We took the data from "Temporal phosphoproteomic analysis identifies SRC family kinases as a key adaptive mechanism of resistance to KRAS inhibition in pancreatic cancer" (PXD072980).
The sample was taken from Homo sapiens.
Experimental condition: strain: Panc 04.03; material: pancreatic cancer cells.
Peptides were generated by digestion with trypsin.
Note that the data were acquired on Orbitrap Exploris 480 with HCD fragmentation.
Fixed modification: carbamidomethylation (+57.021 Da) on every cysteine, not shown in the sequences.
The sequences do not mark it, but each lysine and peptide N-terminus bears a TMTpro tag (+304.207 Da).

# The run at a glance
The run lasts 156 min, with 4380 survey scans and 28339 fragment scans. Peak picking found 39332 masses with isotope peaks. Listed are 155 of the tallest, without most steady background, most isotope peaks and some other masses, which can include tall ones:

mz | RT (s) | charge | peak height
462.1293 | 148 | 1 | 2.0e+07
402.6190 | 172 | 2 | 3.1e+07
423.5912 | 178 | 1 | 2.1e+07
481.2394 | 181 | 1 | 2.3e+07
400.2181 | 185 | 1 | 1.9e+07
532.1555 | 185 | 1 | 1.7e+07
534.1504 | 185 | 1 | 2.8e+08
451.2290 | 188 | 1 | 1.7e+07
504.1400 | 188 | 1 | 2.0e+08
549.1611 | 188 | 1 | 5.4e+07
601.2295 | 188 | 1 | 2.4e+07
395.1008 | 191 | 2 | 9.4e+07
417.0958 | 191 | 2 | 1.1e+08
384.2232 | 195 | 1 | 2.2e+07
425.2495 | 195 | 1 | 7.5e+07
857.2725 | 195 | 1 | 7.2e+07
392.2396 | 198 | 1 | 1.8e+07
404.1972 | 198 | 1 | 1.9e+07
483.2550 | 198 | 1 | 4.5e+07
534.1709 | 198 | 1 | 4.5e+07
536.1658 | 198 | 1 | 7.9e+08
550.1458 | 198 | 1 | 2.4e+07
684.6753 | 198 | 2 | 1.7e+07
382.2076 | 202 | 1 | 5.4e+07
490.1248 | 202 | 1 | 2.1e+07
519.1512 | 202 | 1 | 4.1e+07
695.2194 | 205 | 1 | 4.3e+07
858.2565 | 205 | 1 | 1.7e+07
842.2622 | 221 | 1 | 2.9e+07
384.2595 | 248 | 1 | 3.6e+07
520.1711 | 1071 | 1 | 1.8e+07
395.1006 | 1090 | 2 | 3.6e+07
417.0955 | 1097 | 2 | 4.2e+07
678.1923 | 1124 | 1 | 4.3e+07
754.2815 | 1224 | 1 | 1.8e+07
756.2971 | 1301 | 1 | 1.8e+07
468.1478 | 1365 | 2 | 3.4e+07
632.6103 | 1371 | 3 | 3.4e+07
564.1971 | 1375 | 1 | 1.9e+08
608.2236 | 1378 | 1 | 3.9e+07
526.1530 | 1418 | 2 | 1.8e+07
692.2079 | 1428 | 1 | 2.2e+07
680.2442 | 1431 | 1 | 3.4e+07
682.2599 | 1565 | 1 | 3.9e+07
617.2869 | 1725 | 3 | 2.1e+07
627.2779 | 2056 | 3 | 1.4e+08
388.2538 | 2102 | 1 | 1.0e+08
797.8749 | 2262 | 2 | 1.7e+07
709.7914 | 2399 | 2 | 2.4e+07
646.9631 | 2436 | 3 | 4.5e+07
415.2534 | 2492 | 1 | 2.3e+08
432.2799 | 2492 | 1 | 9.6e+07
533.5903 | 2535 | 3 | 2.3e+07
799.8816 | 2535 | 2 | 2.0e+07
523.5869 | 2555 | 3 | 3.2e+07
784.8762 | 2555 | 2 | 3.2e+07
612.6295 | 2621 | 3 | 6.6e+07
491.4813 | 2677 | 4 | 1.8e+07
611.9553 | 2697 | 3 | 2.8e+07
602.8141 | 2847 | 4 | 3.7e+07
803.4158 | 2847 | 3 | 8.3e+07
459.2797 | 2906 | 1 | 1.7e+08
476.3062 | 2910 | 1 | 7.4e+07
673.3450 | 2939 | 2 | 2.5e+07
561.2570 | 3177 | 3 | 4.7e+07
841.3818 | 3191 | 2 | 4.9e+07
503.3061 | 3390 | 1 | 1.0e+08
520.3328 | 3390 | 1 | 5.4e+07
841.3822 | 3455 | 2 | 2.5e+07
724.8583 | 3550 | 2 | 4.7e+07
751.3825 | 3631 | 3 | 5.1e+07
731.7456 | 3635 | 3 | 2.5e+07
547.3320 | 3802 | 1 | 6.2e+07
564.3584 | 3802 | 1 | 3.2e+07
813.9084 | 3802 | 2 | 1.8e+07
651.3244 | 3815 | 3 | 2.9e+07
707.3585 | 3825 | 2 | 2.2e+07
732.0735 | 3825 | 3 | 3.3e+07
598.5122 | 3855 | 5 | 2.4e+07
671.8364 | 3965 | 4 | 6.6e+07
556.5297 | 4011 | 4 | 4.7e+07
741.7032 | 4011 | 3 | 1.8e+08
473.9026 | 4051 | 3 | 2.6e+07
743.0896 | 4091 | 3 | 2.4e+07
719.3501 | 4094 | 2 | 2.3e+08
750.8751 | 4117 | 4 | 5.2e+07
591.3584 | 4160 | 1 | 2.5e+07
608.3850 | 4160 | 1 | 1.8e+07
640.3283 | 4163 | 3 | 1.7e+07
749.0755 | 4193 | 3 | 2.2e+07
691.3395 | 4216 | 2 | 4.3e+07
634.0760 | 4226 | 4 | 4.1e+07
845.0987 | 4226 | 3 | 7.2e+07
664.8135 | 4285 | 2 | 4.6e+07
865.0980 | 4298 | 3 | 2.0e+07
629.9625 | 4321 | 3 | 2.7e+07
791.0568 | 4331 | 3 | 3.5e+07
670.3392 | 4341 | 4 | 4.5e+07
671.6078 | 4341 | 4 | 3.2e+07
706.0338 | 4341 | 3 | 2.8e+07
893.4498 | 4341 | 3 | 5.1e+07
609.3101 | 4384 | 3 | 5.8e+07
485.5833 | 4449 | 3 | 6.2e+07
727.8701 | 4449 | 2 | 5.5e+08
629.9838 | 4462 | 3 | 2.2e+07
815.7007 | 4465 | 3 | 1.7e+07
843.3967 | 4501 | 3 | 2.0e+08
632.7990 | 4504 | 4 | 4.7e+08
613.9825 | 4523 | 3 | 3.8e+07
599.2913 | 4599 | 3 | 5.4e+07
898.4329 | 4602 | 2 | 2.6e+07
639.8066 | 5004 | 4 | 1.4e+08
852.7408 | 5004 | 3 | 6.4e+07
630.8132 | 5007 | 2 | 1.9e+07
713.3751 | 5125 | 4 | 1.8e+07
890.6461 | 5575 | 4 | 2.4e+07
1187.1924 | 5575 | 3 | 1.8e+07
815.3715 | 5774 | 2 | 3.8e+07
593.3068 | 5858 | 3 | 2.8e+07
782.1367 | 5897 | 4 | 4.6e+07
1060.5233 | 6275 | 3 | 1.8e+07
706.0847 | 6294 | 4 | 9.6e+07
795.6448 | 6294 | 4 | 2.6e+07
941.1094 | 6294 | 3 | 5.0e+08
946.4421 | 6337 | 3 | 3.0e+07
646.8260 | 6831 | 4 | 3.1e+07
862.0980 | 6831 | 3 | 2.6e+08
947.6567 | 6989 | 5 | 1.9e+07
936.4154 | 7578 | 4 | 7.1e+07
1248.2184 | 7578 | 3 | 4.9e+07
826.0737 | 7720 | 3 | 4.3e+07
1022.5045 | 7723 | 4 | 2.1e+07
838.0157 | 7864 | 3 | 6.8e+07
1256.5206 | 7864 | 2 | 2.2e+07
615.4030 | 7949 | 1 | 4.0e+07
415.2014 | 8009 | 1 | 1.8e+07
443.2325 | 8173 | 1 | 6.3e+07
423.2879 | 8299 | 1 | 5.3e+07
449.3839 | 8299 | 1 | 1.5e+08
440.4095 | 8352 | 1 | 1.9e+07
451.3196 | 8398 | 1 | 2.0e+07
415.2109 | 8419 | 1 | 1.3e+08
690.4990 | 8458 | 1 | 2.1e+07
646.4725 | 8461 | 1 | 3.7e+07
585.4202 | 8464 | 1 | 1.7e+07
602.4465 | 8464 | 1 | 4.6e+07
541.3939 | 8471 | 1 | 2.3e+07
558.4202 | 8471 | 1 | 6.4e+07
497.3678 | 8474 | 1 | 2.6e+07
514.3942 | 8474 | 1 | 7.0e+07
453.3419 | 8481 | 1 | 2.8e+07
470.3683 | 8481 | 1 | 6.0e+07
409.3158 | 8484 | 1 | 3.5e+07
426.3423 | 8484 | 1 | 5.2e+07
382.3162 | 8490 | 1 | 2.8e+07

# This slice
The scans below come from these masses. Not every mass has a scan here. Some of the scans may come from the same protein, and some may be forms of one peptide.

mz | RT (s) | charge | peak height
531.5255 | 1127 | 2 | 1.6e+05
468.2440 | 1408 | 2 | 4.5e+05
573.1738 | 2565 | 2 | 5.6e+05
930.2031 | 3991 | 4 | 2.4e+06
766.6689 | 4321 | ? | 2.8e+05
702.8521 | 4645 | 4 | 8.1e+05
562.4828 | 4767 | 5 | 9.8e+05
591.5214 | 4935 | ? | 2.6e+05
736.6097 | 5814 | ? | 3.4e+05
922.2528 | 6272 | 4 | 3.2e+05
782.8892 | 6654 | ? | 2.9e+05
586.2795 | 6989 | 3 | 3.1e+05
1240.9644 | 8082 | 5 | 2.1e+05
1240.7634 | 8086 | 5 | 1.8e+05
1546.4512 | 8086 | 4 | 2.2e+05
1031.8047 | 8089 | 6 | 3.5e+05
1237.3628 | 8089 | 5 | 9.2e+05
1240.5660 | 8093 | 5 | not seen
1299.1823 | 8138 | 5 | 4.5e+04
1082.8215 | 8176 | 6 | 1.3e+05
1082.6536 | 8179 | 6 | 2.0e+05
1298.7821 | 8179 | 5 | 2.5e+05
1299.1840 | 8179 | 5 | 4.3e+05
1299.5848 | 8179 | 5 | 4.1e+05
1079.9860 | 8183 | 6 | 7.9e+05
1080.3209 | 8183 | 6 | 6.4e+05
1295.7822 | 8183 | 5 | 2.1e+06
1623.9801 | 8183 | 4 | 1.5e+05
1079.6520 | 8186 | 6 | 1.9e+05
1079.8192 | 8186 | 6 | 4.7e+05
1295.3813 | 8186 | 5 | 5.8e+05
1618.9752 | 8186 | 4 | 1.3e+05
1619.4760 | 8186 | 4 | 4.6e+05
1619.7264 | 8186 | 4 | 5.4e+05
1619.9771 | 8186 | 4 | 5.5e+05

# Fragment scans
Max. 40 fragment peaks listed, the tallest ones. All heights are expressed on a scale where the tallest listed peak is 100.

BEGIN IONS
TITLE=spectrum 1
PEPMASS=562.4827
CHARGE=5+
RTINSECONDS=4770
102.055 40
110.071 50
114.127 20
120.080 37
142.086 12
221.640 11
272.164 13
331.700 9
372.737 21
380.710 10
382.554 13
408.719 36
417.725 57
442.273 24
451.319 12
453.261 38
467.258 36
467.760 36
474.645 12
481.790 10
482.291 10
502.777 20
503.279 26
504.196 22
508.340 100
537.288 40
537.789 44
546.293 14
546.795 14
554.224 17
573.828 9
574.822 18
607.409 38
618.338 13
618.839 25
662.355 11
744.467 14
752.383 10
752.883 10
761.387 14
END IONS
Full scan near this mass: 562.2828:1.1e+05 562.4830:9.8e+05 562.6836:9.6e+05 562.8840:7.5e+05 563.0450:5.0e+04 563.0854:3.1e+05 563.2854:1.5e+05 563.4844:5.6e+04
Possible peptides:
  HTFSGVAS[Phospho]VESSSGEAFHVGK 55%
  HTFSGVASVES[Phospho]SSGEAFHVGK 25%
  HTFSGVASVESS[Phospho]SGEAFHVGK 15%
The site of the modification is ambiguous.
From: Alpha-2-HS-glycoprotein (AHSG, P12763, Bos taurus), a common contaminant
Matched peaks (top candidate): y2 (508.340); b5^2+ (417.725); immonium H (110.071); b8-H3PO4^2+ iso1 (537.789); immonium E (102.055); b8-H3PO4^2+ (537.288); y3 (607.409); immonium F (120.080); b6^2+ iso1 (467.760); b6^2+ (467.258); b5-H2O^2+ (408.719); b1 (442.273); y4^2+ (372.737); b7^2+ (502.777); y8^2+ (574.822); y4 (744.467); y9^2+ (618.338); b2^2+ (272.164); y1 (451.319); b1^2+ (221.640); y6^2+ iso1 (482.291); y6^2+ (481.790)

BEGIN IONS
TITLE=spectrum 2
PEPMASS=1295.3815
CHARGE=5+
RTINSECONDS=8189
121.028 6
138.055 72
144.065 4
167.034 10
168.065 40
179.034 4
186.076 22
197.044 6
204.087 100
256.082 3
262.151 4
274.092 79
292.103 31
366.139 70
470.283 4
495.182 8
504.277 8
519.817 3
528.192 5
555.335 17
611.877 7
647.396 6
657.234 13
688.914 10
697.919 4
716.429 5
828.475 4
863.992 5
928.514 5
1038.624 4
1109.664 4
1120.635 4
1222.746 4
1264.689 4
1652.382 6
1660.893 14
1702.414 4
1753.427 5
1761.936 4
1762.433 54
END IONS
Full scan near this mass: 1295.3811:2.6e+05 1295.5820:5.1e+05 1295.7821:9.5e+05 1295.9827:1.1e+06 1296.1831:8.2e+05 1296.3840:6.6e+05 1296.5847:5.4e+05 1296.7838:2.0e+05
Possible peptides:
  VVHAVEVALATFNAESN[Glycan:HexNAc5Hex6NeuAc4]GSYLQLVEISR 90%
From: Alpha-2-HS-glycoprotein (AHSG, P12763, Bos taurus), a common contaminant
Matched peaks: HexNAc (204.087); NeuAc-H2O (274.092); HexNAc fragment (138.055); HexHexNAc (366.139); Y1^2+ (1762.433); HexNAc-2H2O (168.065); NeuAc (292.103); HexNAc-H2O (186.076); b8^2+ (555.335); Y0^2+ (1660.893); HexHexNAcNeuAc (657.234); b11-H2O^2+ (688.914); y4 (504.277); b9^2+ (611.877); b10^2+ (647.396); b14^2+ (863.992); Hex2HexNAc (528.192); y6 (716.429); b15^2+ (928.514); b6^2+ (470.283); b8 (1109.664); b11^2+ (697.919); b9 (1222.746); y11 (1264.689); y2 (262.151); HexNAc fragment (144.065); b7 (1038.624); b13^2+ (828.475); y9 (1120.635); b7^2+ (519.817)

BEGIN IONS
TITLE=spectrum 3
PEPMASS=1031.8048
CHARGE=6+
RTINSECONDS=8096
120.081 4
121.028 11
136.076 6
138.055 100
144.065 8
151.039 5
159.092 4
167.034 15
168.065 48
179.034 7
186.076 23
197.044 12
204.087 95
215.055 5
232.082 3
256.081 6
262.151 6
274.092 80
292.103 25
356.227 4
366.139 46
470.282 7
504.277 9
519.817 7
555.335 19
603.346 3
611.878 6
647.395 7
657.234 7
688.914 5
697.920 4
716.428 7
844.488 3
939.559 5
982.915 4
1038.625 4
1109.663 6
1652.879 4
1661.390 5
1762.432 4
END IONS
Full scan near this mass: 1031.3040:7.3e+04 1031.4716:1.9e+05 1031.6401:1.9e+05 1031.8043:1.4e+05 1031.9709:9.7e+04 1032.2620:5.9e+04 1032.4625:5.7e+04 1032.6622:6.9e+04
Possible peptides: no confident match

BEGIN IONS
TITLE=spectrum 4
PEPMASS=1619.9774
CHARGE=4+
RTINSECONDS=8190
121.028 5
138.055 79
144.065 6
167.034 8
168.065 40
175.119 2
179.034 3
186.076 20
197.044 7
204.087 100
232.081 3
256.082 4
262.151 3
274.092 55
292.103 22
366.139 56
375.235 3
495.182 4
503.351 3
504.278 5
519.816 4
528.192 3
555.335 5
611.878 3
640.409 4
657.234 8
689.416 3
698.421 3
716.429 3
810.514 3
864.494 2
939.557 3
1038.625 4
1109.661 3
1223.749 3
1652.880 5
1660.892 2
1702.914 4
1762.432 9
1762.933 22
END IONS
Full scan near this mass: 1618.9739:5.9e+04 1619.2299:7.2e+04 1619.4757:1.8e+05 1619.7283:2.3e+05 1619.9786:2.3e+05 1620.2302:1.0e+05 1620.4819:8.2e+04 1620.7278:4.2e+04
Possible peptides:
  VVHAVEVALATFNAESNGSYLQLVEISR, glycosylated (about 3156 Da of glycan, composition uncertain) 90%
From: Alpha-2-HS-glycoprotein (AHSG, P12763, Bos taurus), a common contaminant
Matched peaks: HexNAc (204.087); HexNAc fragment (138.055); HexHexNAc (366.139); HexNAc-2H2O (168.065); Y1^2+ iso1 (1762.933); HexNAc-H2O (186.076); Y1^2+ (1762.432); HexNAc fragment (144.065); b8^2+ (555.335); y4 (504.278); b7^2+ (519.816); b7 (1038.625); b3 (640.409); y3 (375.235); y2 (262.151); b8 (1109.661); b5 (810.514); b9^2+ (611.878); b6 (939.557); b2 (503.351); y6 (716.429); y6-H2O (698.421); Hex2HexNAc (528.192); Y0^2+ (1660.892); y1 (175.119)

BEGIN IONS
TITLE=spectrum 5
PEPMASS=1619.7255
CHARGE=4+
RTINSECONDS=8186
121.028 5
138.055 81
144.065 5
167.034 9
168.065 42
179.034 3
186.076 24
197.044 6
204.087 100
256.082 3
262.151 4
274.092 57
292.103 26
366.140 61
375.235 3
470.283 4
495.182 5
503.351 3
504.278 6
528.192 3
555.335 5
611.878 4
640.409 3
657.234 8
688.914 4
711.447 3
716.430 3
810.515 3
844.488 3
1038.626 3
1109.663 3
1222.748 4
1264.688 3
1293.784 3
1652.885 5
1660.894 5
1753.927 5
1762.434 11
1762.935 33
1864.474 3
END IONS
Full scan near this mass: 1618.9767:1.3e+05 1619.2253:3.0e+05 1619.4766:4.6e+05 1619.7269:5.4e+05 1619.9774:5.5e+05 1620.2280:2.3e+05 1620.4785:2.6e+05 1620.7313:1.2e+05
Possible peptides:
  VVHAVEVALATFNAESNGSYLQLVEISR carrying about 3155 Da of N-glycan of unsettled composition 90%
From: Alpha-2-HS-glycoprotein (AHSG, P12763, Bos taurus), a common contaminant
Matched peaks: HexNAc (204.087); HexNAc fragment (138.055); HexHexNAc (366.140); NeuAc-H2O (274.092); HexNAc-2H2O (168.065); Y1^2+ iso1 (1762.935); NeuAc (292.103); HexNAc-H2O (186.076); Y1^2+ (1762.434); HexHexNAcNeuAc (657.234); y4 (504.278); b8^2+ (555.335); Y0^2+ (1660.894); HexNAc fragment (144.065); b11-H2O^2+ (688.914); b6^2+ (470.283); y2 (262.151); b9^2+ (611.878); b9 (1222.748); y6 (716.430); b5 (810.515); b4 (711.447); b8 (1109.663); b2 (503.351); b10 (1293.784); y7 (844.488); Hex2HexNAc (528.192); b3 (640.409); b7 (1038.626); y11 (1264.688); y3 (375.235)

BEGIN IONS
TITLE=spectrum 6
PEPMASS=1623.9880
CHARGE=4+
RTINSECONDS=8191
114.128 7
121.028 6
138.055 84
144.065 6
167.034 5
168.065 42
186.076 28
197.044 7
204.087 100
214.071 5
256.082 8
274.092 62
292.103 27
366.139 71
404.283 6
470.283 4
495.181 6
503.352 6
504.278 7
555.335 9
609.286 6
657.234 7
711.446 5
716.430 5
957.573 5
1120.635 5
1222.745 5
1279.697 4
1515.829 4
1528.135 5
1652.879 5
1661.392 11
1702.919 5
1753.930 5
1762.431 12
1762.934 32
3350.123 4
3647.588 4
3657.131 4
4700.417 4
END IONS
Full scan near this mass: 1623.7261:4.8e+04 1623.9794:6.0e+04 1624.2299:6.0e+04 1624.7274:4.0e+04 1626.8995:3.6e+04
Possible peptides: no peptide assigned

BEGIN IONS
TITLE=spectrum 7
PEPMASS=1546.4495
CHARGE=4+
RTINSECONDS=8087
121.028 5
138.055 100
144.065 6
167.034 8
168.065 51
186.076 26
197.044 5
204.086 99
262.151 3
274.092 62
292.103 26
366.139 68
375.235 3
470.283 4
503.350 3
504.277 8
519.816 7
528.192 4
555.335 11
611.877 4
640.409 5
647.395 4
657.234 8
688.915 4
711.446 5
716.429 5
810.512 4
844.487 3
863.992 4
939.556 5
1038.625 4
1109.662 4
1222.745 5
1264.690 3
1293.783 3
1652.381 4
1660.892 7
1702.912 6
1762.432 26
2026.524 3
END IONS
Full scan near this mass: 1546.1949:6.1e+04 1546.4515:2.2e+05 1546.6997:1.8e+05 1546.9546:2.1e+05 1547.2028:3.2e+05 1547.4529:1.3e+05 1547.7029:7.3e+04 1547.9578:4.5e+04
Possible peptides:
  VVHAVEVALATFNAESN[Glycan:HexNAc5Hex6NeuAc3]GSYLQLVEISR with an M+1 precursor 90%
From: Alpha-2-HS-glycoprotein (AHSG, P12763, Bos taurus), a common contaminant
Matched peaks: HexNAc fragment (138.055); HexNAc (204.086); HexHexNAc (366.139); NeuAc-H2O (274.092); HexNAc-2H2O (168.065); Y1^2+ (1762.432); NeuAc (292.103); HexNAc-H2O (186.076); b8^2+ (555.335); y4 (504.277); HexHexNAcNeuAc (657.234); Y0^2+ (1660.892); b7^2+ (519.816); HexNAc fragment (144.065); y6 (716.429); b3 (640.409); b6 (939.556); b9 (1222.745); b4 (711.446); b10^2+ (647.395); b7 (1038.625); b8 (1109.662); Hex2HexNAc (528.192); b5 (810.512); b11-H2O^2+ (688.915); b9^2+ (611.877); b6^2+ (470.283); b14^2+ (863.992); b10 (1293.783); y11 (1264.690); b2 (503.350); y2 (262.151); y7 (844.487); y3 (375.235)

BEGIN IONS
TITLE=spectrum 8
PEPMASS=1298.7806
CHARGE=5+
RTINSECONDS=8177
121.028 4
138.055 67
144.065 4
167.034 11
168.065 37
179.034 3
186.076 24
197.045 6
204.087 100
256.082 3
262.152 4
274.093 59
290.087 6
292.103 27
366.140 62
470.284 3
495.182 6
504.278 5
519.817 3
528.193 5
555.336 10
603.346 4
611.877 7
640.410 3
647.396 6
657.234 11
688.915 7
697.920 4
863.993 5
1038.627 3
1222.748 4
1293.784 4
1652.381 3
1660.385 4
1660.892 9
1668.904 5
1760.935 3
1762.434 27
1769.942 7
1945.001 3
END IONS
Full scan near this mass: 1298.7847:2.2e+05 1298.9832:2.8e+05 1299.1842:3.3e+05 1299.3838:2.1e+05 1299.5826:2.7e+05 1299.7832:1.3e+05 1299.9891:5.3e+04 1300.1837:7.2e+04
Possible peptides:
  VVHAVEVALATFNAESN[Glycan:HexNAc5Hex6NeuAc3NeuGc1]GSYLQLVEISR with an M+1 precursor 90%
From: Alpha-2-HS-glycoprotein (AHSG, P12763, Bos taurus), a common contaminant
Matched peaks: HexNAc (204.087); HexNAc fragment (138.055); HexHexNAc (366.140); NeuAc-H2O (274.093); HexNAc-2H2O (168.065); Y1^2+ (1762.434); NeuAc (292.103); HexNAc-H2O (186.076); HexHexNAcNeuAc (657.234); b8^2+ (555.336); Y0^2+ (1660.892); b11-H2O^2+ (688.915); b9^2+ (611.877); NeuGc-H2O (290.087); b10^2+ (647.396); y4 (504.278); Hex2HexNAc (528.193); b14^2+ (863.993); HexNAc fragment (144.065); y5 (603.346); b11^2+ (697.920); y2 (262.152); b10 (1293.784); b9 (1222.748); b7^2+ (519.817); b6^2+ (470.284); b7 (1038.627); b3 (640.410); Y3^2+ (1945.001)

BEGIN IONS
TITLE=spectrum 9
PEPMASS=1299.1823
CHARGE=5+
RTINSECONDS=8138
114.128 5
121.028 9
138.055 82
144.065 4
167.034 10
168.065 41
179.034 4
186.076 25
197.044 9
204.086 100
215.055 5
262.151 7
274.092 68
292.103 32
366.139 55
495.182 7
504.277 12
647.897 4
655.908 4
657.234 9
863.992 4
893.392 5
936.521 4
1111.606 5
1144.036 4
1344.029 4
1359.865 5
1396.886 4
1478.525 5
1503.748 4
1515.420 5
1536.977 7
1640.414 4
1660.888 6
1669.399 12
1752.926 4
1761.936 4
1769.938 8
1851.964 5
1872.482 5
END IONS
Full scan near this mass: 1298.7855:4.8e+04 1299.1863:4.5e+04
Possible peptides: no confident match

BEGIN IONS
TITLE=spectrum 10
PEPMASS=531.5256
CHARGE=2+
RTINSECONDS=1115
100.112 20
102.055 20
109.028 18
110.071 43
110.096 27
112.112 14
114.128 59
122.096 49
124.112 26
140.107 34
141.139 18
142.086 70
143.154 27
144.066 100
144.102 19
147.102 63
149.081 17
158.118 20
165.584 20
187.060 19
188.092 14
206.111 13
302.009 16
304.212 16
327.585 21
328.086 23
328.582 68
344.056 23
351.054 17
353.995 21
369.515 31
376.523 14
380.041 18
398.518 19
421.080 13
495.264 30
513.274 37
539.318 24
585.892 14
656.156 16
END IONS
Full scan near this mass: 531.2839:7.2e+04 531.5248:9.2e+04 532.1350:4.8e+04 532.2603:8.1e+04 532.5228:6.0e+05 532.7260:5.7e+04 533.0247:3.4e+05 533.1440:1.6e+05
Possible peptides: unassigned

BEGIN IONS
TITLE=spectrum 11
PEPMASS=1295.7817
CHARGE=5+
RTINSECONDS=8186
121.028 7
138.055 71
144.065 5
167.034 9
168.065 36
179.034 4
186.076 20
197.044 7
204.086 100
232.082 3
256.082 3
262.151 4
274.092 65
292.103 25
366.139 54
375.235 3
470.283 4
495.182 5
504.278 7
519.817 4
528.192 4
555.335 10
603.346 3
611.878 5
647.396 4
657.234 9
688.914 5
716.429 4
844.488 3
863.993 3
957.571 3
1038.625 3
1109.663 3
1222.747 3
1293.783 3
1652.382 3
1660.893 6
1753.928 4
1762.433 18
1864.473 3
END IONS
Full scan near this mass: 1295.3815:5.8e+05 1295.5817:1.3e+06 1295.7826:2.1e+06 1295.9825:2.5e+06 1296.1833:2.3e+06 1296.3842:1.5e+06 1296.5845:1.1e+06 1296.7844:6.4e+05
Possible peptides:
  VVHAVEVALATFNAESN[Glycan:HexNAc5Hex6NeuAc4]GSYLQLVEISR with an M+2 precursor 90%
From: Alpha-2-HS-glycoprotein (AHSG, P12763, Bos taurus), a common contaminant
Matched peaks: HexNAc (204.086); HexNAc fragment (138.055); NeuAc-H2O (274.092); HexHexNAc (366.139); HexNAc-2H2O (168.065); NeuAc (292.103); HexNAc-H2O (186.076); Y1^2+ (1762.433); b8^2+ (555.335); HexHexNAcNeuAc (657.234); y4 (504.278); Y0^2+ (1660.893); b11-H2O^2+ (688.914); HexNAc fragment (144.065); b9^2+ (611.878); b6^2+ (470.283); b7^2+ (519.817); b10^2+ (647.396); y6 (716.429); y2 (262.151); Hex2HexNAc (528.192); b7 (1038.625); b8 (1109.663); y7 (844.488); y5 (603.346); b9 (1222.747); y8 (957.571); b10 (1293.783); y3 (375.235); b14^2+ (863.993)

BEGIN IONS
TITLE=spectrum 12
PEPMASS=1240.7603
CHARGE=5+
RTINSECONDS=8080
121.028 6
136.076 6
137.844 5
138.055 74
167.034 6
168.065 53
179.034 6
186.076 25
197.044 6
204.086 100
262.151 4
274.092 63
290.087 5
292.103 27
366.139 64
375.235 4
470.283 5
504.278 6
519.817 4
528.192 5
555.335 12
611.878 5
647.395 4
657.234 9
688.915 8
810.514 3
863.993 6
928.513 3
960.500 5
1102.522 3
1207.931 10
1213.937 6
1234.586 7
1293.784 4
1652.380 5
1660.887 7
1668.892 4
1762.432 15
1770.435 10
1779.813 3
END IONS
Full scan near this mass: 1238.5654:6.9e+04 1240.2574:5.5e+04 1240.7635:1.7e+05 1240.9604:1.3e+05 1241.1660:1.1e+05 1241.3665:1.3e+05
Possible peptides:
  VVHAVEVALATFNAESNGSYLQLVEISR, glycosylated (about 2879 Da of glycan, composition uncertain) 90%
From: Alpha-2-HS-glycoprotein (AHSG, P12763, Bos taurus), a common contaminant
Matched peaks: HexNAc (204.086); HexNAc fragment (138.055); HexHexNAc (366.139); NeuAc-H2O (274.092); HexNAc-2H2O (168.065); NeuAc (292.103); HexNAc-H2O (186.076); Y1^2+ (1762.432); b8^2+ (555.335); HexHexNAcNeuAc (657.234); b11-H2O^2+ (688.915); Y0^2+ (1660.887); y4 (504.278); immonium Y (136.076); b14^2+ (863.993); Hex2HexNAc (528.192); b9^2+ (611.878); b6^2+ (470.283); y3 (375.235); b10^2+ (647.395); y2 (262.151); b7^2+ (519.817); b10 (1293.784); b5 (810.514); b15^2+ (928.513)

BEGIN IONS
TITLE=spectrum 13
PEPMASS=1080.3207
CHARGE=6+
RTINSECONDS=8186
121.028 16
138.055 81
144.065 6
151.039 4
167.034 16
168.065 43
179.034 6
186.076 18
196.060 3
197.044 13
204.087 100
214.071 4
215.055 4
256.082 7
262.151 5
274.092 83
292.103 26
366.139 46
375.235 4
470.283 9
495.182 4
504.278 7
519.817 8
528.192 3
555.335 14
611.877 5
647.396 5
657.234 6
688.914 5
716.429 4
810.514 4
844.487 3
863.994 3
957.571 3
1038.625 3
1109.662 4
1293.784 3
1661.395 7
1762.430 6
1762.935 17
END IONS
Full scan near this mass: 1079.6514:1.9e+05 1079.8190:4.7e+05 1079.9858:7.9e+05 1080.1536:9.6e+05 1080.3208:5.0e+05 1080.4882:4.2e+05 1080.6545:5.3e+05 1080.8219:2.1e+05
Possible peptides: unassigned

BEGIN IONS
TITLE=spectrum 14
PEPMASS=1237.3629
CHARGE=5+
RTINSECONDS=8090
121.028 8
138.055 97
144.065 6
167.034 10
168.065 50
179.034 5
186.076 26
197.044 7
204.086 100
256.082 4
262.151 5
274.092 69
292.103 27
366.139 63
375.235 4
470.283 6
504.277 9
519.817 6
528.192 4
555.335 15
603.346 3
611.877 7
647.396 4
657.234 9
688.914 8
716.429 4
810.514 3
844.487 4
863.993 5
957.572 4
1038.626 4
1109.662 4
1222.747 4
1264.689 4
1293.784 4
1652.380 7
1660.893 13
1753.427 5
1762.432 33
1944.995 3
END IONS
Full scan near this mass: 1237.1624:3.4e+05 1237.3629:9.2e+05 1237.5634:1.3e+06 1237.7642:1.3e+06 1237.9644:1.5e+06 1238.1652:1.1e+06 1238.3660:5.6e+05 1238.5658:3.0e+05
Possible peptides:
  VVHAVEVALATFNAESN[Glycan:HexNAc5Hex6NeuAc3]GSYLQLVEISR with an M+1 precursor 90%
From: Alpha-2-HS-glycoprotein (AHSG, P12763, Bos taurus), a common contaminant
Matched peaks: HexNAc (204.086); HexNAc fragment (138.055); NeuAc-H2O (274.092); HexHexNAc (366.139); HexNAc-2H2O (168.065); Y1^2+ (1762.432); NeuAc (292.103); HexNAc-H2O (186.076); b8^2+ (555.335); Y0^2+ (1660.893); HexHexNAcNeuAc (657.234); y4 (504.277); b11-H2O^2+ (688.914); b9^2+ (611.877); b6^2+ (470.283); HexNAc fragment (144.065); b7^2+ (519.817); y2 (262.151); b14^2+ (863.993); b10^2+ (647.396); y6 (716.429); b10 (1293.784); b7 (1038.626); y7 (844.487); Hex2HexNAc (528.192); y8 (957.572); b8 (1109.662); y11 (1264.689); b9 (1222.747); y3 (375.235); b5 (810.514); y5 (603.346); Y3^2+ (1944.995)

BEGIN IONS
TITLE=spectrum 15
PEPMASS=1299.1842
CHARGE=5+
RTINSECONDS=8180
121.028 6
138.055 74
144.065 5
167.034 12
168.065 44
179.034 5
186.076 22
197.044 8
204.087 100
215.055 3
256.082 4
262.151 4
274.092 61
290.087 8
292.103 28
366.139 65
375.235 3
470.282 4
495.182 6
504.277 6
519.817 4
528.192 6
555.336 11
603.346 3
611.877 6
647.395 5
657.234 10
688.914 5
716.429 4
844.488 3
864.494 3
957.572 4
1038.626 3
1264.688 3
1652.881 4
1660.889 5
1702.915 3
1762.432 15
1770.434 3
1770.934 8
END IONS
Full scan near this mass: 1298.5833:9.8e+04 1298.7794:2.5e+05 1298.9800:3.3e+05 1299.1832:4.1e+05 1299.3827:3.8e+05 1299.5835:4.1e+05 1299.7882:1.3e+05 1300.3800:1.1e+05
Possible peptides:
  VVHAVEVALATFNAESNGSYLQLVEISR with an N-glycan of about 3171 Da, composition not settled 90%
From: Alpha-2-HS-glycoprotein (AHSG, P12763, Bos taurus), a common contaminant
Matched peaks: HexNAc (204.087); HexNAc fragment (138.055); HexHexNAc (366.139); NeuAc-H2O (274.092); HexNAc-2H2O (168.065); NeuAc (292.103); HexNAc-H2O (186.076); Y1^2+ (1762.432); b8^2+ (555.336); HexHexNAcNeuAc (657.234); y4 (504.277); b9^2+ (611.877); Hex2HexNAc (528.192); b10^2+ (647.395); b11-H2O^2+ (688.914); HexNAc fragment (144.065); Y0^2+ (1660.889); b7^2+ (519.817); y2 (262.151); y6 (716.429); y8 (957.572); b6^2+ (470.282); b7 (1038.626); y5 (603.346); y3 (375.235); y7 (844.488); y11 (1264.688)

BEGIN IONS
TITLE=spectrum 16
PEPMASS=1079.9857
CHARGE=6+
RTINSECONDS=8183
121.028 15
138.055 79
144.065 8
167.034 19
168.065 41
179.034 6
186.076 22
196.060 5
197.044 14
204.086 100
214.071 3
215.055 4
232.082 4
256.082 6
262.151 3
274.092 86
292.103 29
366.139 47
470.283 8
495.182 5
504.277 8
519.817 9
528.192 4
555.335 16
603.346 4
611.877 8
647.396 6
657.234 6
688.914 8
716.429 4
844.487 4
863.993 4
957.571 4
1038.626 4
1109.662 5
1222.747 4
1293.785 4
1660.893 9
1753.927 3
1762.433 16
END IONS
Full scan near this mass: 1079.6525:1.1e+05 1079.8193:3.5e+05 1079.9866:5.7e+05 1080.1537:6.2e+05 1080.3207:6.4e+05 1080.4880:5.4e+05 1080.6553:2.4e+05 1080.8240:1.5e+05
Possible peptides:
  VVHAVEVALATFNAESN[Glycan:HexNAc5Hex6NeuAc4]GSYLQLVEISR with an M+2 precursor 90%
From: Alpha-2-HS-glycoprotein (AHSG, P12763, Bos taurus), a common contaminant
Matched peaks: HexNAc (204.086); NeuAc-H2O (274.092); HexNAc fragment (138.055); HexHexNAc (366.139); HexNAc-2H2O (168.065); NeuAc (292.103); HexNAc-H2O (186.076); Y1^2+ (1762.433); b8^2+ (555.335); Y0^2+ (1660.893); b7^2+ (519.817); b6^2+ (470.283); HexNAc fragment (144.065); b11-H2O^2+ (688.914); y4 (504.277); b9^2+ (611.877); b10^2+ (647.396); HexHexNAcNeuAc (657.234); b8 (1109.662); b14^2+ (863.993); y7 (844.487); y6 (716.429); b7 (1038.626); y8 (957.571); Hex2HexNAc (528.192); y5 (603.346); b10 (1293.785); b9 (1222.747); y2 (262.151)

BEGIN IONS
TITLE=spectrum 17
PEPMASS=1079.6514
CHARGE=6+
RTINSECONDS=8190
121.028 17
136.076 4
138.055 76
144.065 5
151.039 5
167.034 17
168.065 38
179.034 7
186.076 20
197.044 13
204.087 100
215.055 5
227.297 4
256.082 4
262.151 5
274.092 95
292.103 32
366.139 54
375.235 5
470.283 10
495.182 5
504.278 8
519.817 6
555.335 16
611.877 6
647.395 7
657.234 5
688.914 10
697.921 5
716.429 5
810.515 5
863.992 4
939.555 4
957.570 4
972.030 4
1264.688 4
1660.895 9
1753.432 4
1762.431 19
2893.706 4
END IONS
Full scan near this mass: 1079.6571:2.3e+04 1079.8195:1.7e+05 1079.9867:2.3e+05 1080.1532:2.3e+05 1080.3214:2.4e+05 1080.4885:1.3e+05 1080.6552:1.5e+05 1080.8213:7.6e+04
Possible peptides:
  VVHAVEVALATFNAESN[Glycan:HexNAc5Hex6NeuAc4]GSYLQLVEISR 90%
From: Alpha-2-HS-glycoprotein (AHSG, P12763, Bos taurus), a common contaminant
Matched peaks: HexNAc (204.087); NeuAc-H2O (274.092); HexNAc fragment (138.055); HexHexNAc (366.139); HexNAc-2H2O (168.065); NeuAc (292.103); HexNAc-H2O (186.076); Y1^2+ (1762.431); b8^2+ (555.335); b6^2+ (470.283); b11-H2O^2+ (688.914); Y0^2+ (1660.895); y4 (504.278); b10^2+ (647.395); b7^2+ (519.817); b9^2+ (611.877); HexNAc fragment (144.065); b5 (810.515); HexHexNAcNeuAc (657.234); b11^2+ (697.921); y2 (262.151); y6 (716.429); y3 (375.235); b16^2+ (972.030); y11 (1264.688); immonium Y (136.076); b6 (939.555); b14^2+ (863.992); y8 (957.570)

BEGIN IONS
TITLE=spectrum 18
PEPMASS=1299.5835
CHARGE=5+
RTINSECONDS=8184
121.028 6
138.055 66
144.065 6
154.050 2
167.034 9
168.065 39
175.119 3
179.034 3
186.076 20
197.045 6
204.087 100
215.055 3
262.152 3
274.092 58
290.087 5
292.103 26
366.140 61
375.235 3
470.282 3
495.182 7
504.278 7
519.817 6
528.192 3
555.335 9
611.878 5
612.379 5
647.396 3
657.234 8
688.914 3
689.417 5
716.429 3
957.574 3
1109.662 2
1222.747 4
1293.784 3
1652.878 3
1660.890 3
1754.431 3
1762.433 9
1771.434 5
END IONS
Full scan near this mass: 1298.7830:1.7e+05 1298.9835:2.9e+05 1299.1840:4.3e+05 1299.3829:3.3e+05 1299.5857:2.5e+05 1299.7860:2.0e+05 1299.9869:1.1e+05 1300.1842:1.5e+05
Possible peptides:
  VVHAVEVALATFNAESNGSYLQLVEISR carrying about 3172 Da of N-glycan of unsettled composition, taking the precursor as the M+1 isotope peak 90%
From: Alpha-2-HS-glycoprotein (AHSG, P12763, Bos taurus), a common contaminant
Matched peaks: HexNAc (204.087); HexNAc fragment (138.055); HexHexNAc (366.140); HexNAc-2H2O (168.065); HexNAc-H2O (186.076); Y1^2+ (1762.433); b8^2+ (555.335); y4 (504.278); b7^2+ (519.817); HexNAc fragment (144.065); b9^2+ iso1 (612.379); b11-H2O^2+ iso1 (689.417); b9^2+ (611.878); b9 (1222.747); b6^2+ (470.282); Hex2HexNAc (528.192); b11-H2O^2+ (688.914); y2 (262.152); y6 (716.429); Y0^2+ (1660.890); y3 (375.235); b10^2+ (647.396); y8 (957.574); y1 (175.119); b10 (1293.784); b8 (1109.662)

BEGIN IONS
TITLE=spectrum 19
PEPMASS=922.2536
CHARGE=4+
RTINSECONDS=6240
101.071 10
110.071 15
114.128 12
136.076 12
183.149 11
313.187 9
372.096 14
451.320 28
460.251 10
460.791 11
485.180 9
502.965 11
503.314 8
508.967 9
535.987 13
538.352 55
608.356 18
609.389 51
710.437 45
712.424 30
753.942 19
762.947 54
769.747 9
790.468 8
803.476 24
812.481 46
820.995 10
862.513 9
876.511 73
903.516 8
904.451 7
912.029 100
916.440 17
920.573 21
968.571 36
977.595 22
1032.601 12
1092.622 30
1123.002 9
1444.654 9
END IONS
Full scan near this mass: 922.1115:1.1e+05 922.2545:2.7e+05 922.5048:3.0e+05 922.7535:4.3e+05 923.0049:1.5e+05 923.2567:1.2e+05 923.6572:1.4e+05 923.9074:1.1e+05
Possible peptides:
  KLQESTQTVQALQY[Phospho]STVDGPLTASK 90%
From: Serine/threonine-protein kinase MRCK alpha (CDC42BPA, Q5VT25)
Matched peaks: b11^2+ (912.029); b10^2+ (876.511); y2 (538.352); b8^2+ (762.947); y3 (609.389); b9^2+ (812.481); y4 (710.437); b12^2+ (968.571); b7^2+ (712.424); y8 (1092.622); y1 (451.320); b9-H2O^2+ (803.476); y7 (977.595); y6 (920.573); b8-H2O^2+ (753.942); int(QY[Phospho]) (372.096); immonium Y (136.076); b13^2+ (1032.601); y6^2+ (460.791); immonium Q (101.071); int(LQY[Phospho]) (485.180); int(QAL) (313.187); b11-NH3^2+ (903.516)

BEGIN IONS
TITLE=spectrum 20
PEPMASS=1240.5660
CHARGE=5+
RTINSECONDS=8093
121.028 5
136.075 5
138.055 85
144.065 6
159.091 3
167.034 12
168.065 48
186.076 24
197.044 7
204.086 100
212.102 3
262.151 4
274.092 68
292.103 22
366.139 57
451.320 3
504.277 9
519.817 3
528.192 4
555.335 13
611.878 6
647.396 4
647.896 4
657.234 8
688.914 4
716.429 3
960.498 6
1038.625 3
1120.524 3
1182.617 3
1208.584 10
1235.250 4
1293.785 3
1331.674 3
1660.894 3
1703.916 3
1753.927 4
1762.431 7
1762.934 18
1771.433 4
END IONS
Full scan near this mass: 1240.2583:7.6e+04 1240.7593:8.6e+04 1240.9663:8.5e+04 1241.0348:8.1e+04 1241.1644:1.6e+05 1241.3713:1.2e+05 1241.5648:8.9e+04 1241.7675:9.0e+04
Possible peptides:
  VVHAVEVALATFNAESNGSYLQLVEISR plus an N-glycan near 2878 Da; its composition is open 90%
From: Alpha-2-HS-glycoprotein (AHSG, P12763, Bos taurus), a common contaminant
Matched peaks: HexNAc (204.086); HexNAc fragment (138.055); NeuAc-H2O (274.092); HexHexNAc (366.139); HexNAc-2H2O (168.065); HexNAc-H2O (186.076); NeuAc (292.103); Y1^2+ iso1 (1762.934); b8^2+ (555.335); y4 (504.277); HexHexNAcNeuAc (657.234); Y1^2+ (1762.431); HexNAc fragment (144.065); b9^2+ (611.878); immonium Y (136.075); Hex2HexNAc (528.192); b10^2+ iso1 (647.896); y2 (262.151); b10^2+ (647.396); b11-H2O^2+ (688.914); b10 (1293.785); Y0^2+ (1660.894); b7^2+ (519.817); y6 (716.429); b7 (1038.625); b20^2+ (1182.617)

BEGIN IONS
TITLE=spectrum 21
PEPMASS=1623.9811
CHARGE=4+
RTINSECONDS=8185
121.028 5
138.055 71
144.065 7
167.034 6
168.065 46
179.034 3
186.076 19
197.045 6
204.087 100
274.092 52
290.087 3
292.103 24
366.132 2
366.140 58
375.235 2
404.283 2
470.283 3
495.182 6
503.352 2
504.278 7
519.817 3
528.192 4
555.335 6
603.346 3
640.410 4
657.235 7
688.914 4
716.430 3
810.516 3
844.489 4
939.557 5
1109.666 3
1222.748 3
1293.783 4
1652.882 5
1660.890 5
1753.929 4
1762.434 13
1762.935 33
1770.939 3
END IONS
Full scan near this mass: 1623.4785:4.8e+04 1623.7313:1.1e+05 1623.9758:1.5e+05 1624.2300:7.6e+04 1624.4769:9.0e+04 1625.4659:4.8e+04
Possible peptides:
  VVHAVEVALATFNAESNGSYLQLVEISR carrying about 3172 Da of N-glycan of unsettled composition 90%
From: Alpha-2-HS-glycoprotein (AHSG, P12763, Bos taurus), a common contaminant
Matched peaks: HexNAc (204.087); HexNAc fragment (138.055); HexHexNAc (366.140); HexNAc-2H2O (168.065); Y1^2+ iso1 (1762.935); HexNAc-H2O (186.076); Y1^2+ (1762.434); HexNAc fragment (144.065); y4 (504.278); b8^2+ (555.335); Y0^2+ (1660.890); b6 (939.557); b11-H2O^2+ (688.914); Hex2HexNAc (528.192); y7 (844.489); b10 (1293.783); b3 (640.410); b9 (1222.748); b5 (810.516); b8 (1109.666); b7^2+ (519.817); b6^2+ (470.283); y6 (716.430); y5 (603.346); y3 (375.235); b2 (503.352); b1 (404.283)

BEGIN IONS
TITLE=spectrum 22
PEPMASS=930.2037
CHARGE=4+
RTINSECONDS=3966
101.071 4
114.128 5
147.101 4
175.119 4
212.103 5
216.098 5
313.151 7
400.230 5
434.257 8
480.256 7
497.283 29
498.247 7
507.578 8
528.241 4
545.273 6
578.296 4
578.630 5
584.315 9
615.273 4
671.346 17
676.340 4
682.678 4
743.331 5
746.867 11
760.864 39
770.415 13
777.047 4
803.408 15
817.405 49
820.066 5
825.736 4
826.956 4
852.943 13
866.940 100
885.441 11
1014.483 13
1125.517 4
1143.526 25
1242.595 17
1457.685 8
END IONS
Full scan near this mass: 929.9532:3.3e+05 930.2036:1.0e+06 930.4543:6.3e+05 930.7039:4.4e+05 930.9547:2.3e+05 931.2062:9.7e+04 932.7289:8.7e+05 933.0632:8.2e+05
Possible peptides:
  EPGRPTPTY[Phospho]HLVPNTSQSQVEEDVSSPPQR with an M+1 precursor 95%
From: Y+L amino acid transporter 2 (SLC7A6, Q92536)
Matched peaks: b12^2+ (866.940); b11^2+ (817.405); b10^2+ (760.864); y4 (497.283); y10 (1143.526); y11 (1242.595); y6 (671.346); y9 (1014.483); y7 (770.415); y8 (885.441); y5 (584.315); b1 (434.257); y13 (1457.685); b10^3+ (507.578); y4-NH3 (480.256); int(PNT) (313.151); b11^3+ (545.273); int(NT) (216.098); b12^3+ iso1 (578.630); int(PN) (212.103); y3 (400.230); int(PNTSQ) (528.241); b12^3+ (578.296); y1 (175.119); immonium Q (101.071); int(PNTSQS) (615.273); y10-H2O (1125.517); b19^3+ (825.736)

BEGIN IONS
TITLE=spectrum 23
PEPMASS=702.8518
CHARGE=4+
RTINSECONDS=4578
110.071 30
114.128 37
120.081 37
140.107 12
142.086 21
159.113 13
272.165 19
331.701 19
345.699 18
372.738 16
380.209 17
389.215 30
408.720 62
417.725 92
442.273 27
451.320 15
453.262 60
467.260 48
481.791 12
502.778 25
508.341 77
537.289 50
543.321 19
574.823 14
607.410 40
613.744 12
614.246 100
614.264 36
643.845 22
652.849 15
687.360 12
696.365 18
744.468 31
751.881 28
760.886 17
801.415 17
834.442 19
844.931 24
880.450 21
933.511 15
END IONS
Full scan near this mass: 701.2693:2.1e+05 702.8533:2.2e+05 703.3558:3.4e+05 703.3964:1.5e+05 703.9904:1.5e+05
Possible peptides:
  HTFSGVASVESSS[Phospho]GEAFHVGK 45%
  HTFSGVASVESS[Phospho]SGEAFHVGK 40%
  HTFSGVASVES[Phospho]SSGEAFHVGK 10%
  HTFSGVAS[Phospho]VESSSGEAFHVGK 5%
The site of the modification is ambiguous.
From: Alpha-2-HS-glycoprotein (AHSG, P12763, Bos taurus), a common contaminant
Matched peaks (top candidate): b5^2+ (417.725); y2 (508.341); b5-H2O^2+ (408.720); b8-H2O^2+ (537.289); b6^2+ (467.260); y3 (607.410); immonium F (120.081); y4 (744.468); immonium H (110.071); b4^2+ (389.215); b1 (442.273); b7^2+ (502.778); b5 (834.442); b2 (543.321); b2^2+ (272.165); b3^2+ (345.699); y11-H3PO4^2+ (696.365); b4-H2O^2+ (380.209); y12-H3PO4^2+ (760.886); y4^2+ (372.738); b6 (933.511); y10-H3PO4^2+ (652.849); y1 (451.320); y8^2+ (574.823); y6^2+ (481.791)

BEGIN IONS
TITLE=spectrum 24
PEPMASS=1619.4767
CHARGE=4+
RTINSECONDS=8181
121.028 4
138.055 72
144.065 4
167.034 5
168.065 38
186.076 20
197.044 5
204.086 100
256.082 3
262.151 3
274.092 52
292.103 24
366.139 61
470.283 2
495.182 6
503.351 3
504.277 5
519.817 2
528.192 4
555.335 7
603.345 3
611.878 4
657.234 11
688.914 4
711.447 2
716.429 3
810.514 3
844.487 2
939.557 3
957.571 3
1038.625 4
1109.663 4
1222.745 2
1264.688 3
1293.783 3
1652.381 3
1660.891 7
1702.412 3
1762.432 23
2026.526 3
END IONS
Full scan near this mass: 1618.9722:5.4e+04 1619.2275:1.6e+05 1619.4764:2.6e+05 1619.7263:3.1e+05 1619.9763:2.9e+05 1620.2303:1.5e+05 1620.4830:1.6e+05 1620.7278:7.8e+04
Possible peptides:
  VVHAVEVALATFNAESN[Glycan:HexNAc5Hex6NeuAc4]GSYLQLVEISR with an M+2 precursor 90%
From: Alpha-2-HS-glycoprotein (AHSG, P12763, Bos taurus), a common contaminant
Matched peaks: HexNAc (204.086); HexNAc fragment (138.055); HexHexNAc (366.139); NeuAc-H2O (274.092); HexNAc-2H2O (168.065); NeuAc (292.103); Y1^2+ (1762.432); HexNAc-H2O (186.076); HexHexNAcNeuAc (657.234); Y0^2+ (1660.891); b8^2+ (555.335); y4 (504.277); Hex2HexNAc (528.192); b7 (1038.625); b8 (1109.663); b9^2+ (611.878); HexNAc fragment (144.065); b11-H2O^2+ (688.914); y11 (1264.688); b10 (1293.783); y2 (262.151); b2 (503.351); y6 (716.429); y8 (957.571); y5 (603.345); b6 (939.557); b5 (810.514); b9 (1222.745); b4 (711.447); y7 (844.487); b7^2+ (519.817); b6^2+ (470.283)

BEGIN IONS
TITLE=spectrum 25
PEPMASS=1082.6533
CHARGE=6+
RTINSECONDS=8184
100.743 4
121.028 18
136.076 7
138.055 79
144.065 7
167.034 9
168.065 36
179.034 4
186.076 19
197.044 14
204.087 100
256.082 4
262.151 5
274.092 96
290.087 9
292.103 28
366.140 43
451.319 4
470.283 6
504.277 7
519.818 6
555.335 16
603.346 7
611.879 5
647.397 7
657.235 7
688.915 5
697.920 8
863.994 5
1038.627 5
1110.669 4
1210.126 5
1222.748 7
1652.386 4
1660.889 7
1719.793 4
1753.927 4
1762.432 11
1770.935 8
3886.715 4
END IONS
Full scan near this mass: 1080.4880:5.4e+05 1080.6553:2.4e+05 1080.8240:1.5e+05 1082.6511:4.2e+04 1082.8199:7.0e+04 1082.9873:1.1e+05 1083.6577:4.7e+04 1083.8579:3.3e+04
Possible peptides:
  VVHAVEVALATFNAESNGSYLQLVEISR plus an N-glycan near 3170 Da; its composition is open 90%
From: Alpha-2-HS-glycoprotein (AHSG, P12763, Bos taurus), a common contaminant
Matched peaks: HexNAc (204.087); NeuAc-H2O (274.092); HexNAc fragment (138.055); HexHexNAc (366.140); HexNAc-2H2O (168.065); NeuAc (292.103); HexNAc-H2O (186.076); b8^2+ (555.335); Y1^2+ (1762.432); b11^2+ (697.920); y4 (504.277); y5 (603.346); b10^2+ (647.397); HexNAc fragment (144.065); Y0^2+ (1660.889); immonium Y (136.076); b9 (1222.748); HexHexNAcNeuAc (657.235); b7^2+ (519.818); b6^2+ (470.283); y2 (262.151); b11-H2O^2+ (688.915); b14^2+ (863.994); b9^2+ (611.879); b7 (1038.627)

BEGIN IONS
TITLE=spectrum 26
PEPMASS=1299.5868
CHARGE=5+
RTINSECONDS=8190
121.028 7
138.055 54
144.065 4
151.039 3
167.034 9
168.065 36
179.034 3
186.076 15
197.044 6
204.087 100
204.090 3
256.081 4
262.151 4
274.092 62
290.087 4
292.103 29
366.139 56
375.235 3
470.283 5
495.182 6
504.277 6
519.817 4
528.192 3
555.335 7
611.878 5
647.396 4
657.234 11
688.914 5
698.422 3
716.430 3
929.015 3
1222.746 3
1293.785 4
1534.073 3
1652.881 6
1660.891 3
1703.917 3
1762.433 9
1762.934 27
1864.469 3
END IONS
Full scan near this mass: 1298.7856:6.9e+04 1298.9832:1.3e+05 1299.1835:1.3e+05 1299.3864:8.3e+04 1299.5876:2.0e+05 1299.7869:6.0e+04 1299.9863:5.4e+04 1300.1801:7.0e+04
Possible peptides:
  VVHAVEVALATFNAESNGSYLQLVEISR plus an N-glycan near 3172 Da; its composition is open, taking the precursor as the M+1 isotope peak 90%
From: Alpha-2-HS-glycoprotein (AHSG, P12763, Bos taurus), a common contaminant
Matched peaks: HexNAc (204.087); HexHexNAc (366.139); HexNAc fragment (138.055); HexNAc-2H2O (168.065); Y1^2+ iso1 (1762.934); HexNAc-H2O (186.076); Y1^2+ (1762.433); b8^2+ (555.335); y4 (504.277); b6^2+ (470.283); b11-H2O^2+ (688.914); b9^2+ (611.878); b7^2+ (519.817); y2 (262.151); b10 (1293.785); b10^2+ (647.396); HexNAc fragment (144.065); Hex2HexNAc (528.192); y6 (716.430); y6-H2O (698.422); Y0^2+ (1660.891); b9 (1222.746); y3 (375.235)

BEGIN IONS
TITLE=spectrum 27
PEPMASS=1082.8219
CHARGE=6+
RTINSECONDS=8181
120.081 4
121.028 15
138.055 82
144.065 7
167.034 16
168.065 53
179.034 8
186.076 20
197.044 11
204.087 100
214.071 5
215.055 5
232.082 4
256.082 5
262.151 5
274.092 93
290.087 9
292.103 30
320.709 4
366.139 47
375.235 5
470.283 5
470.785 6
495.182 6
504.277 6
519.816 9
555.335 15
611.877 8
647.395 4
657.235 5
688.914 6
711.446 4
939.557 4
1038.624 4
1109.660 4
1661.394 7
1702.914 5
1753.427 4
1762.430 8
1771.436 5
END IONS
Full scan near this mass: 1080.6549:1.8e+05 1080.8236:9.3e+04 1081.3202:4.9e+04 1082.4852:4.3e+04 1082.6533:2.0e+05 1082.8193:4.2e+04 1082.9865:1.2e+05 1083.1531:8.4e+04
Possible peptides: no confident match

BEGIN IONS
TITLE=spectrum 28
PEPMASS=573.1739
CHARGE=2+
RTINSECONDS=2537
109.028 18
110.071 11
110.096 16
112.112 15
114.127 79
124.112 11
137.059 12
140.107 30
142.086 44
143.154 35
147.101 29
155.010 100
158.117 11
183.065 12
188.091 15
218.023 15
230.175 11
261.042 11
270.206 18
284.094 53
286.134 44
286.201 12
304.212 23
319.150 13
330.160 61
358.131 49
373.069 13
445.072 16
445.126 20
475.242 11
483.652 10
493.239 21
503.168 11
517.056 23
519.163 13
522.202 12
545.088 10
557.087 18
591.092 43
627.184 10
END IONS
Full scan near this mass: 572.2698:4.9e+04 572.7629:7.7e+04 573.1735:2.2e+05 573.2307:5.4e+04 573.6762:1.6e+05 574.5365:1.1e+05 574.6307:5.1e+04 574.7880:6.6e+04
Possible peptides: unassigned

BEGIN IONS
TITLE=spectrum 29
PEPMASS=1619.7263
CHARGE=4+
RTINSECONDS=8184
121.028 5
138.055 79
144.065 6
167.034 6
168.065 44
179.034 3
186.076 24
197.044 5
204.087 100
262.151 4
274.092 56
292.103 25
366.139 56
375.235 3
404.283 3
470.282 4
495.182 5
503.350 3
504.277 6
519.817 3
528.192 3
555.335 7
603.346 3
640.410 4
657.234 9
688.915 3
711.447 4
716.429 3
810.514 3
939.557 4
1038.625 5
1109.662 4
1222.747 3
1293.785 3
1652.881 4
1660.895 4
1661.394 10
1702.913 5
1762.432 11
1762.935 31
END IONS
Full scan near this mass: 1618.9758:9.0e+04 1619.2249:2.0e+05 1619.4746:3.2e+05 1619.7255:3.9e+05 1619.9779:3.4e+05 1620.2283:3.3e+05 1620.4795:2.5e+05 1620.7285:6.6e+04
Possible peptides:
  VVHAVEVALATFNAESNGSYLQLVEISR with an N-glycan of about 3155 Da, composition not settled 90%
From: Alpha-2-HS-glycoprotein (AHSG, P12763, Bos taurus), a common contaminant
Matched peaks: HexNAc (204.087); HexNAc fragment (138.055); HexHexNAc (366.139); NeuAc-H2O (274.092); HexNAc-2H2O (168.065); Y1^2+ iso1 (1762.935); NeuAc (292.103); HexNAc-H2O (186.076); Y1^2+ (1762.432); Y0^2+ iso1 (1661.394); HexHexNAcNeuAc (657.234); b8^2+ (555.335); HexNAc fragment (144.065); y4 (504.277); b7 (1038.625); b6^2+ (470.282); Y0^2+ (1660.895); b3 (640.410); b8 (1109.662); b4 (711.447); b6 (939.557); y2 (262.151); b5 (810.514); Hex2HexNAc (528.192); b11-H2O^2+ (688.915); b1 (404.283); b9 (1222.747); b2 (503.350); y5 (603.346); y6 (716.429); y3 (375.235); b10 (1293.785); b7^2+ (519.817)

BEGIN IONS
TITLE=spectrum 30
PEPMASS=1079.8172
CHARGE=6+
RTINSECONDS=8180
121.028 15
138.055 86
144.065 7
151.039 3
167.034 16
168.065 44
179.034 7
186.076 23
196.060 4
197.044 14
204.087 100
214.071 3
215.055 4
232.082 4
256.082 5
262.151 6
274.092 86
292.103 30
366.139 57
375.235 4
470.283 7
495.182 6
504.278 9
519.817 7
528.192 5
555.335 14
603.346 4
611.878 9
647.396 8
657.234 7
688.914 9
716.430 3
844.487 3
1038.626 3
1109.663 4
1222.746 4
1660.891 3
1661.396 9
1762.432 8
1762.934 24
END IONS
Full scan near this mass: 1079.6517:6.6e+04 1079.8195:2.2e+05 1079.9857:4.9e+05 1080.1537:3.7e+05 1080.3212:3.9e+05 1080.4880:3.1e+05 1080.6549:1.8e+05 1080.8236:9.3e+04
Possible peptides:
  VVHAVEVALATFNAESN[Glycan:HexNAc5Hex6NeuAc4]GSYLQLVEISR with an M+1 precursor 90%
From: Alpha-2-HS-glycoprotein (AHSG, P12763, Bos taurus), a common contaminant
Matched peaks: HexNAc (204.087); NeuAc-H2O (274.092); HexNAc fragment (138.055); HexHexNAc (366.139); HexNAc-2H2O (168.065); NeuAc (292.103); Y1^2+ iso1 (1762.934); HexNAc-H2O (186.076); b8^2+ (555.335); Y0^2+ iso1 (1661.396); b9^2+ (611.878); y4 (504.278); b11-H2O^2+ (688.914); Y1^2+ (1762.432); b10^2+ (647.396); b6^2+ (470.283); HexHexNAcNeuAc (657.234); b7^2+ (519.817); HexNAc fragment (144.065); y2 (262.151); Hex2HexNAc (528.192); b9 (1222.746); y5 (603.346); y3 (375.235); b8 (1109.663); y6 (716.430); b7 (1038.626); y7 (844.487); Y0^2+ (1660.891)

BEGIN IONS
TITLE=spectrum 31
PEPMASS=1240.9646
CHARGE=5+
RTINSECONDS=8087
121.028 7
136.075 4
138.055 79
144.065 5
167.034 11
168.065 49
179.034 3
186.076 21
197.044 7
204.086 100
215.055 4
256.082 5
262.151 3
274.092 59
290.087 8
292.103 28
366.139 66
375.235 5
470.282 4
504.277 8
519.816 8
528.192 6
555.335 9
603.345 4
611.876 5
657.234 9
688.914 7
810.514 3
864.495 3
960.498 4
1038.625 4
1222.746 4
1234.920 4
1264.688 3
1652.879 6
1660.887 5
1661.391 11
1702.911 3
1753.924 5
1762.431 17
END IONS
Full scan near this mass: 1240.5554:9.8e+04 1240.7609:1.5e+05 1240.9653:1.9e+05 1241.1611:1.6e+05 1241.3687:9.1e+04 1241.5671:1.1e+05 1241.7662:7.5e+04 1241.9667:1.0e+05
Possible peptides:
  VVHAVEVALATFNAESNGSYLQLVEISR with an N-glycan of about 2880 Da, composition not settled 90%
From: Alpha-2-HS-glycoprotein (AHSG, P12763, Bos taurus), a common contaminant
Matched peaks: HexNAc (204.086); HexNAc fragment (138.055); HexHexNAc (366.139); HexNAc-2H2O (168.065); HexNAc-H2O (186.076); Y1^2+ (1762.431); Y0^2+ iso1 (1661.391); b8^2+ (555.335); y4 (504.277); b7^2+ (519.816); b11-H2O^2+ (688.914); Hex2HexNAc (528.192); HexNAc fragment (144.065); b9^2+ (611.876); Y0^2+ (1660.887); y3 (375.235); b6^2+ (470.282); b7 (1038.625); y5 (603.345); b9 (1222.746); immonium Y (136.075); b5 (810.514); y2 (262.151); y11 (1264.688)

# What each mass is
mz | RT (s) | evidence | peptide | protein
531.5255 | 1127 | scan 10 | unassigned | -
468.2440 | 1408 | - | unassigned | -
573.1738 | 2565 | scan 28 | unassigned | -
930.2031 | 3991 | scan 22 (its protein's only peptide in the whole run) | EPGRPTPTY[Phospho]HLVPNTSQSQVEEDVSSPPQR with an M+1 precursor | SLC7A6 (rests on one peptide)
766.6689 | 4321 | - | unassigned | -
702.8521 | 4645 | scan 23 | HTFSGVASVESSS[Phospho]GEAFHVGK (site uncertain) | AHSG of Bos taurus, a contaminant
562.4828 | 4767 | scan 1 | HTFSGVAS[Phospho]VESSSGEAFHVGK (site uncertain) | AHSG of Bos taurus, a contaminant
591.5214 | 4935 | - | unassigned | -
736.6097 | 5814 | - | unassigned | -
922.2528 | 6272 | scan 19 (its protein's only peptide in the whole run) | KLQESTQTVQALQY[Phospho]STVDGPLTASK | CDC42BPA (rests on one peptide)
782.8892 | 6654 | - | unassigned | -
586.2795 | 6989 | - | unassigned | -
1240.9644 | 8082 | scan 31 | VVHAVEVALATFNAESNGSYLQLVEISR plus an N-glycan near 2880 Da; its composition is open | AHSG of Bos taurus, a contaminant
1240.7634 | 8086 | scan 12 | VVHAVEVALATFNAESNGSYLQLVEISR with an N-glycan of about 2879 Da, composition not settled | AHSG of Bos taurus, a contaminant
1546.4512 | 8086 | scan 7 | VVHAVEVALATFNAESN[Glycan:HexNAc5Hex6NeuAc3]GSYLQLVEISR with an M+1 precursor | AHSG of Bos taurus, a contaminant
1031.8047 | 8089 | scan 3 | unassigned | -
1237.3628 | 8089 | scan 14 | VVHAVEVALATFNAESN[Glycan:HexNAc5Hex6NeuAc3]GSYLQLVEISR with an M+1 precursor | AHSG of Bos taurus, a contaminant
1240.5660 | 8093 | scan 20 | VVHAVEVALATFNAESNGSYLQLVEISR, glycosylated (about 2878 Da of glycan, composition uncertain) | AHSG of Bos taurus, a contaminant
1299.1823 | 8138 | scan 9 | unassigned | -
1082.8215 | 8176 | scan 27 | unassigned | -
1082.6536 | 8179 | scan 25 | VVHAVEVALATFNAESNGSYLQLVEISR plus an N-glycan near 3170 Da; its composition is open | AHSG of Bos taurus, a contaminant
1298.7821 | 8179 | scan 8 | VVHAVEVALATFNAESN[Glycan:HexNAc5Hex6NeuAc3NeuGc1]GSYLQLVEISR with an M+1 precursor | AHSG of Bos taurus, a contaminant
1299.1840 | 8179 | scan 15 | VVHAVEVALATFNAESNGSYLQLVEISR plus an N-glycan near 3171 Da; its composition is open | AHSG of Bos taurus, a contaminant
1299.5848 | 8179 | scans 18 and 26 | VVHAVEVALATFNAESNGSYLQLVEISR with an N-glycan of about 3172 Da, composition not settled, taking the precursor as the M+1 isotope peak | AHSG of Bos taurus, a contaminant
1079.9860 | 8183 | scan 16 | VVHAVEVALATFNAESN[Glycan:HexNAc5Hex6NeuAc4]GSYLQLVEISR with an M+2 precursor | AHSG of Bos taurus, a contaminant
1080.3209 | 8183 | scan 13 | unassigned | -
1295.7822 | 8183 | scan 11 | VVHAVEVALATFNAESN[Glycan:HexNAc5Hex6NeuAc4]GSYLQLVEISR with an M+2 precursor | AHSG of Bos taurus, a contaminant
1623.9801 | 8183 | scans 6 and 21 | VVHAVEVALATFNAESNGSYLQLVEISR carrying about 3172 Da of N-glycan of unsettled composition | AHSG of Bos taurus, a contaminant
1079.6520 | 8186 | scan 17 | VVHAVEVALATFNAESN[Glycan:HexNAc5Hex6NeuAc4]GSYLQLVEISR | AHSG of Bos taurus, a contaminant
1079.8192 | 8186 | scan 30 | VVHAVEVALATFNAESN[Glycan:HexNAc5Hex6NeuAc4]GSYLQLVEISR with an M+1 precursor | AHSG of Bos taurus, a contaminant
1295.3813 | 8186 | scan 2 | VVHAVEVALATFNAESN[Glycan:HexNAc5Hex6NeuAc4]GSYLQLVEISR | AHSG of Bos taurus, a contaminant
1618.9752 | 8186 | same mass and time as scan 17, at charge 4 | VVHAVEVALATFNAESN[Glycan:HexNAc5Hex6NeuAc4]GSYLQLVEISR | AHSG of Bos taurus, a contaminant
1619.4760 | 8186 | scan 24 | VVHAVEVALATFNAESN[Glycan:HexNAc5Hex6NeuAc4]GSYLQLVEISR with an M+2 precursor | AHSG of Bos taurus, a contaminant
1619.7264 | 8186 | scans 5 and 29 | VVHAVEVALATFNAESNGSYLQLVEISR carrying about 3155 Da of N-glycan of unsettled composition | AHSG of Bos taurus, a contaminant
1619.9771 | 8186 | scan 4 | VVHAVEVALATFNAESNGSYLQLVEISR, glycosylated (about 3156 Da of glycan, composition uncertain) | AHSG of Bos taurus, a contaminant

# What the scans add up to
- Scans 1, 2, 4, 5, 7, 8, 11, 12, 14, 15, 16, 17, 18, 20, 21, 23, 24, 25, 26, 29, 30 and 31: 2 peptides of Alpha-2-HS-glycoprotein (AHSG, P12763, Bos taurus), a common contaminant. These scans cover residues 160-187 and 313-333 of its 359 residues.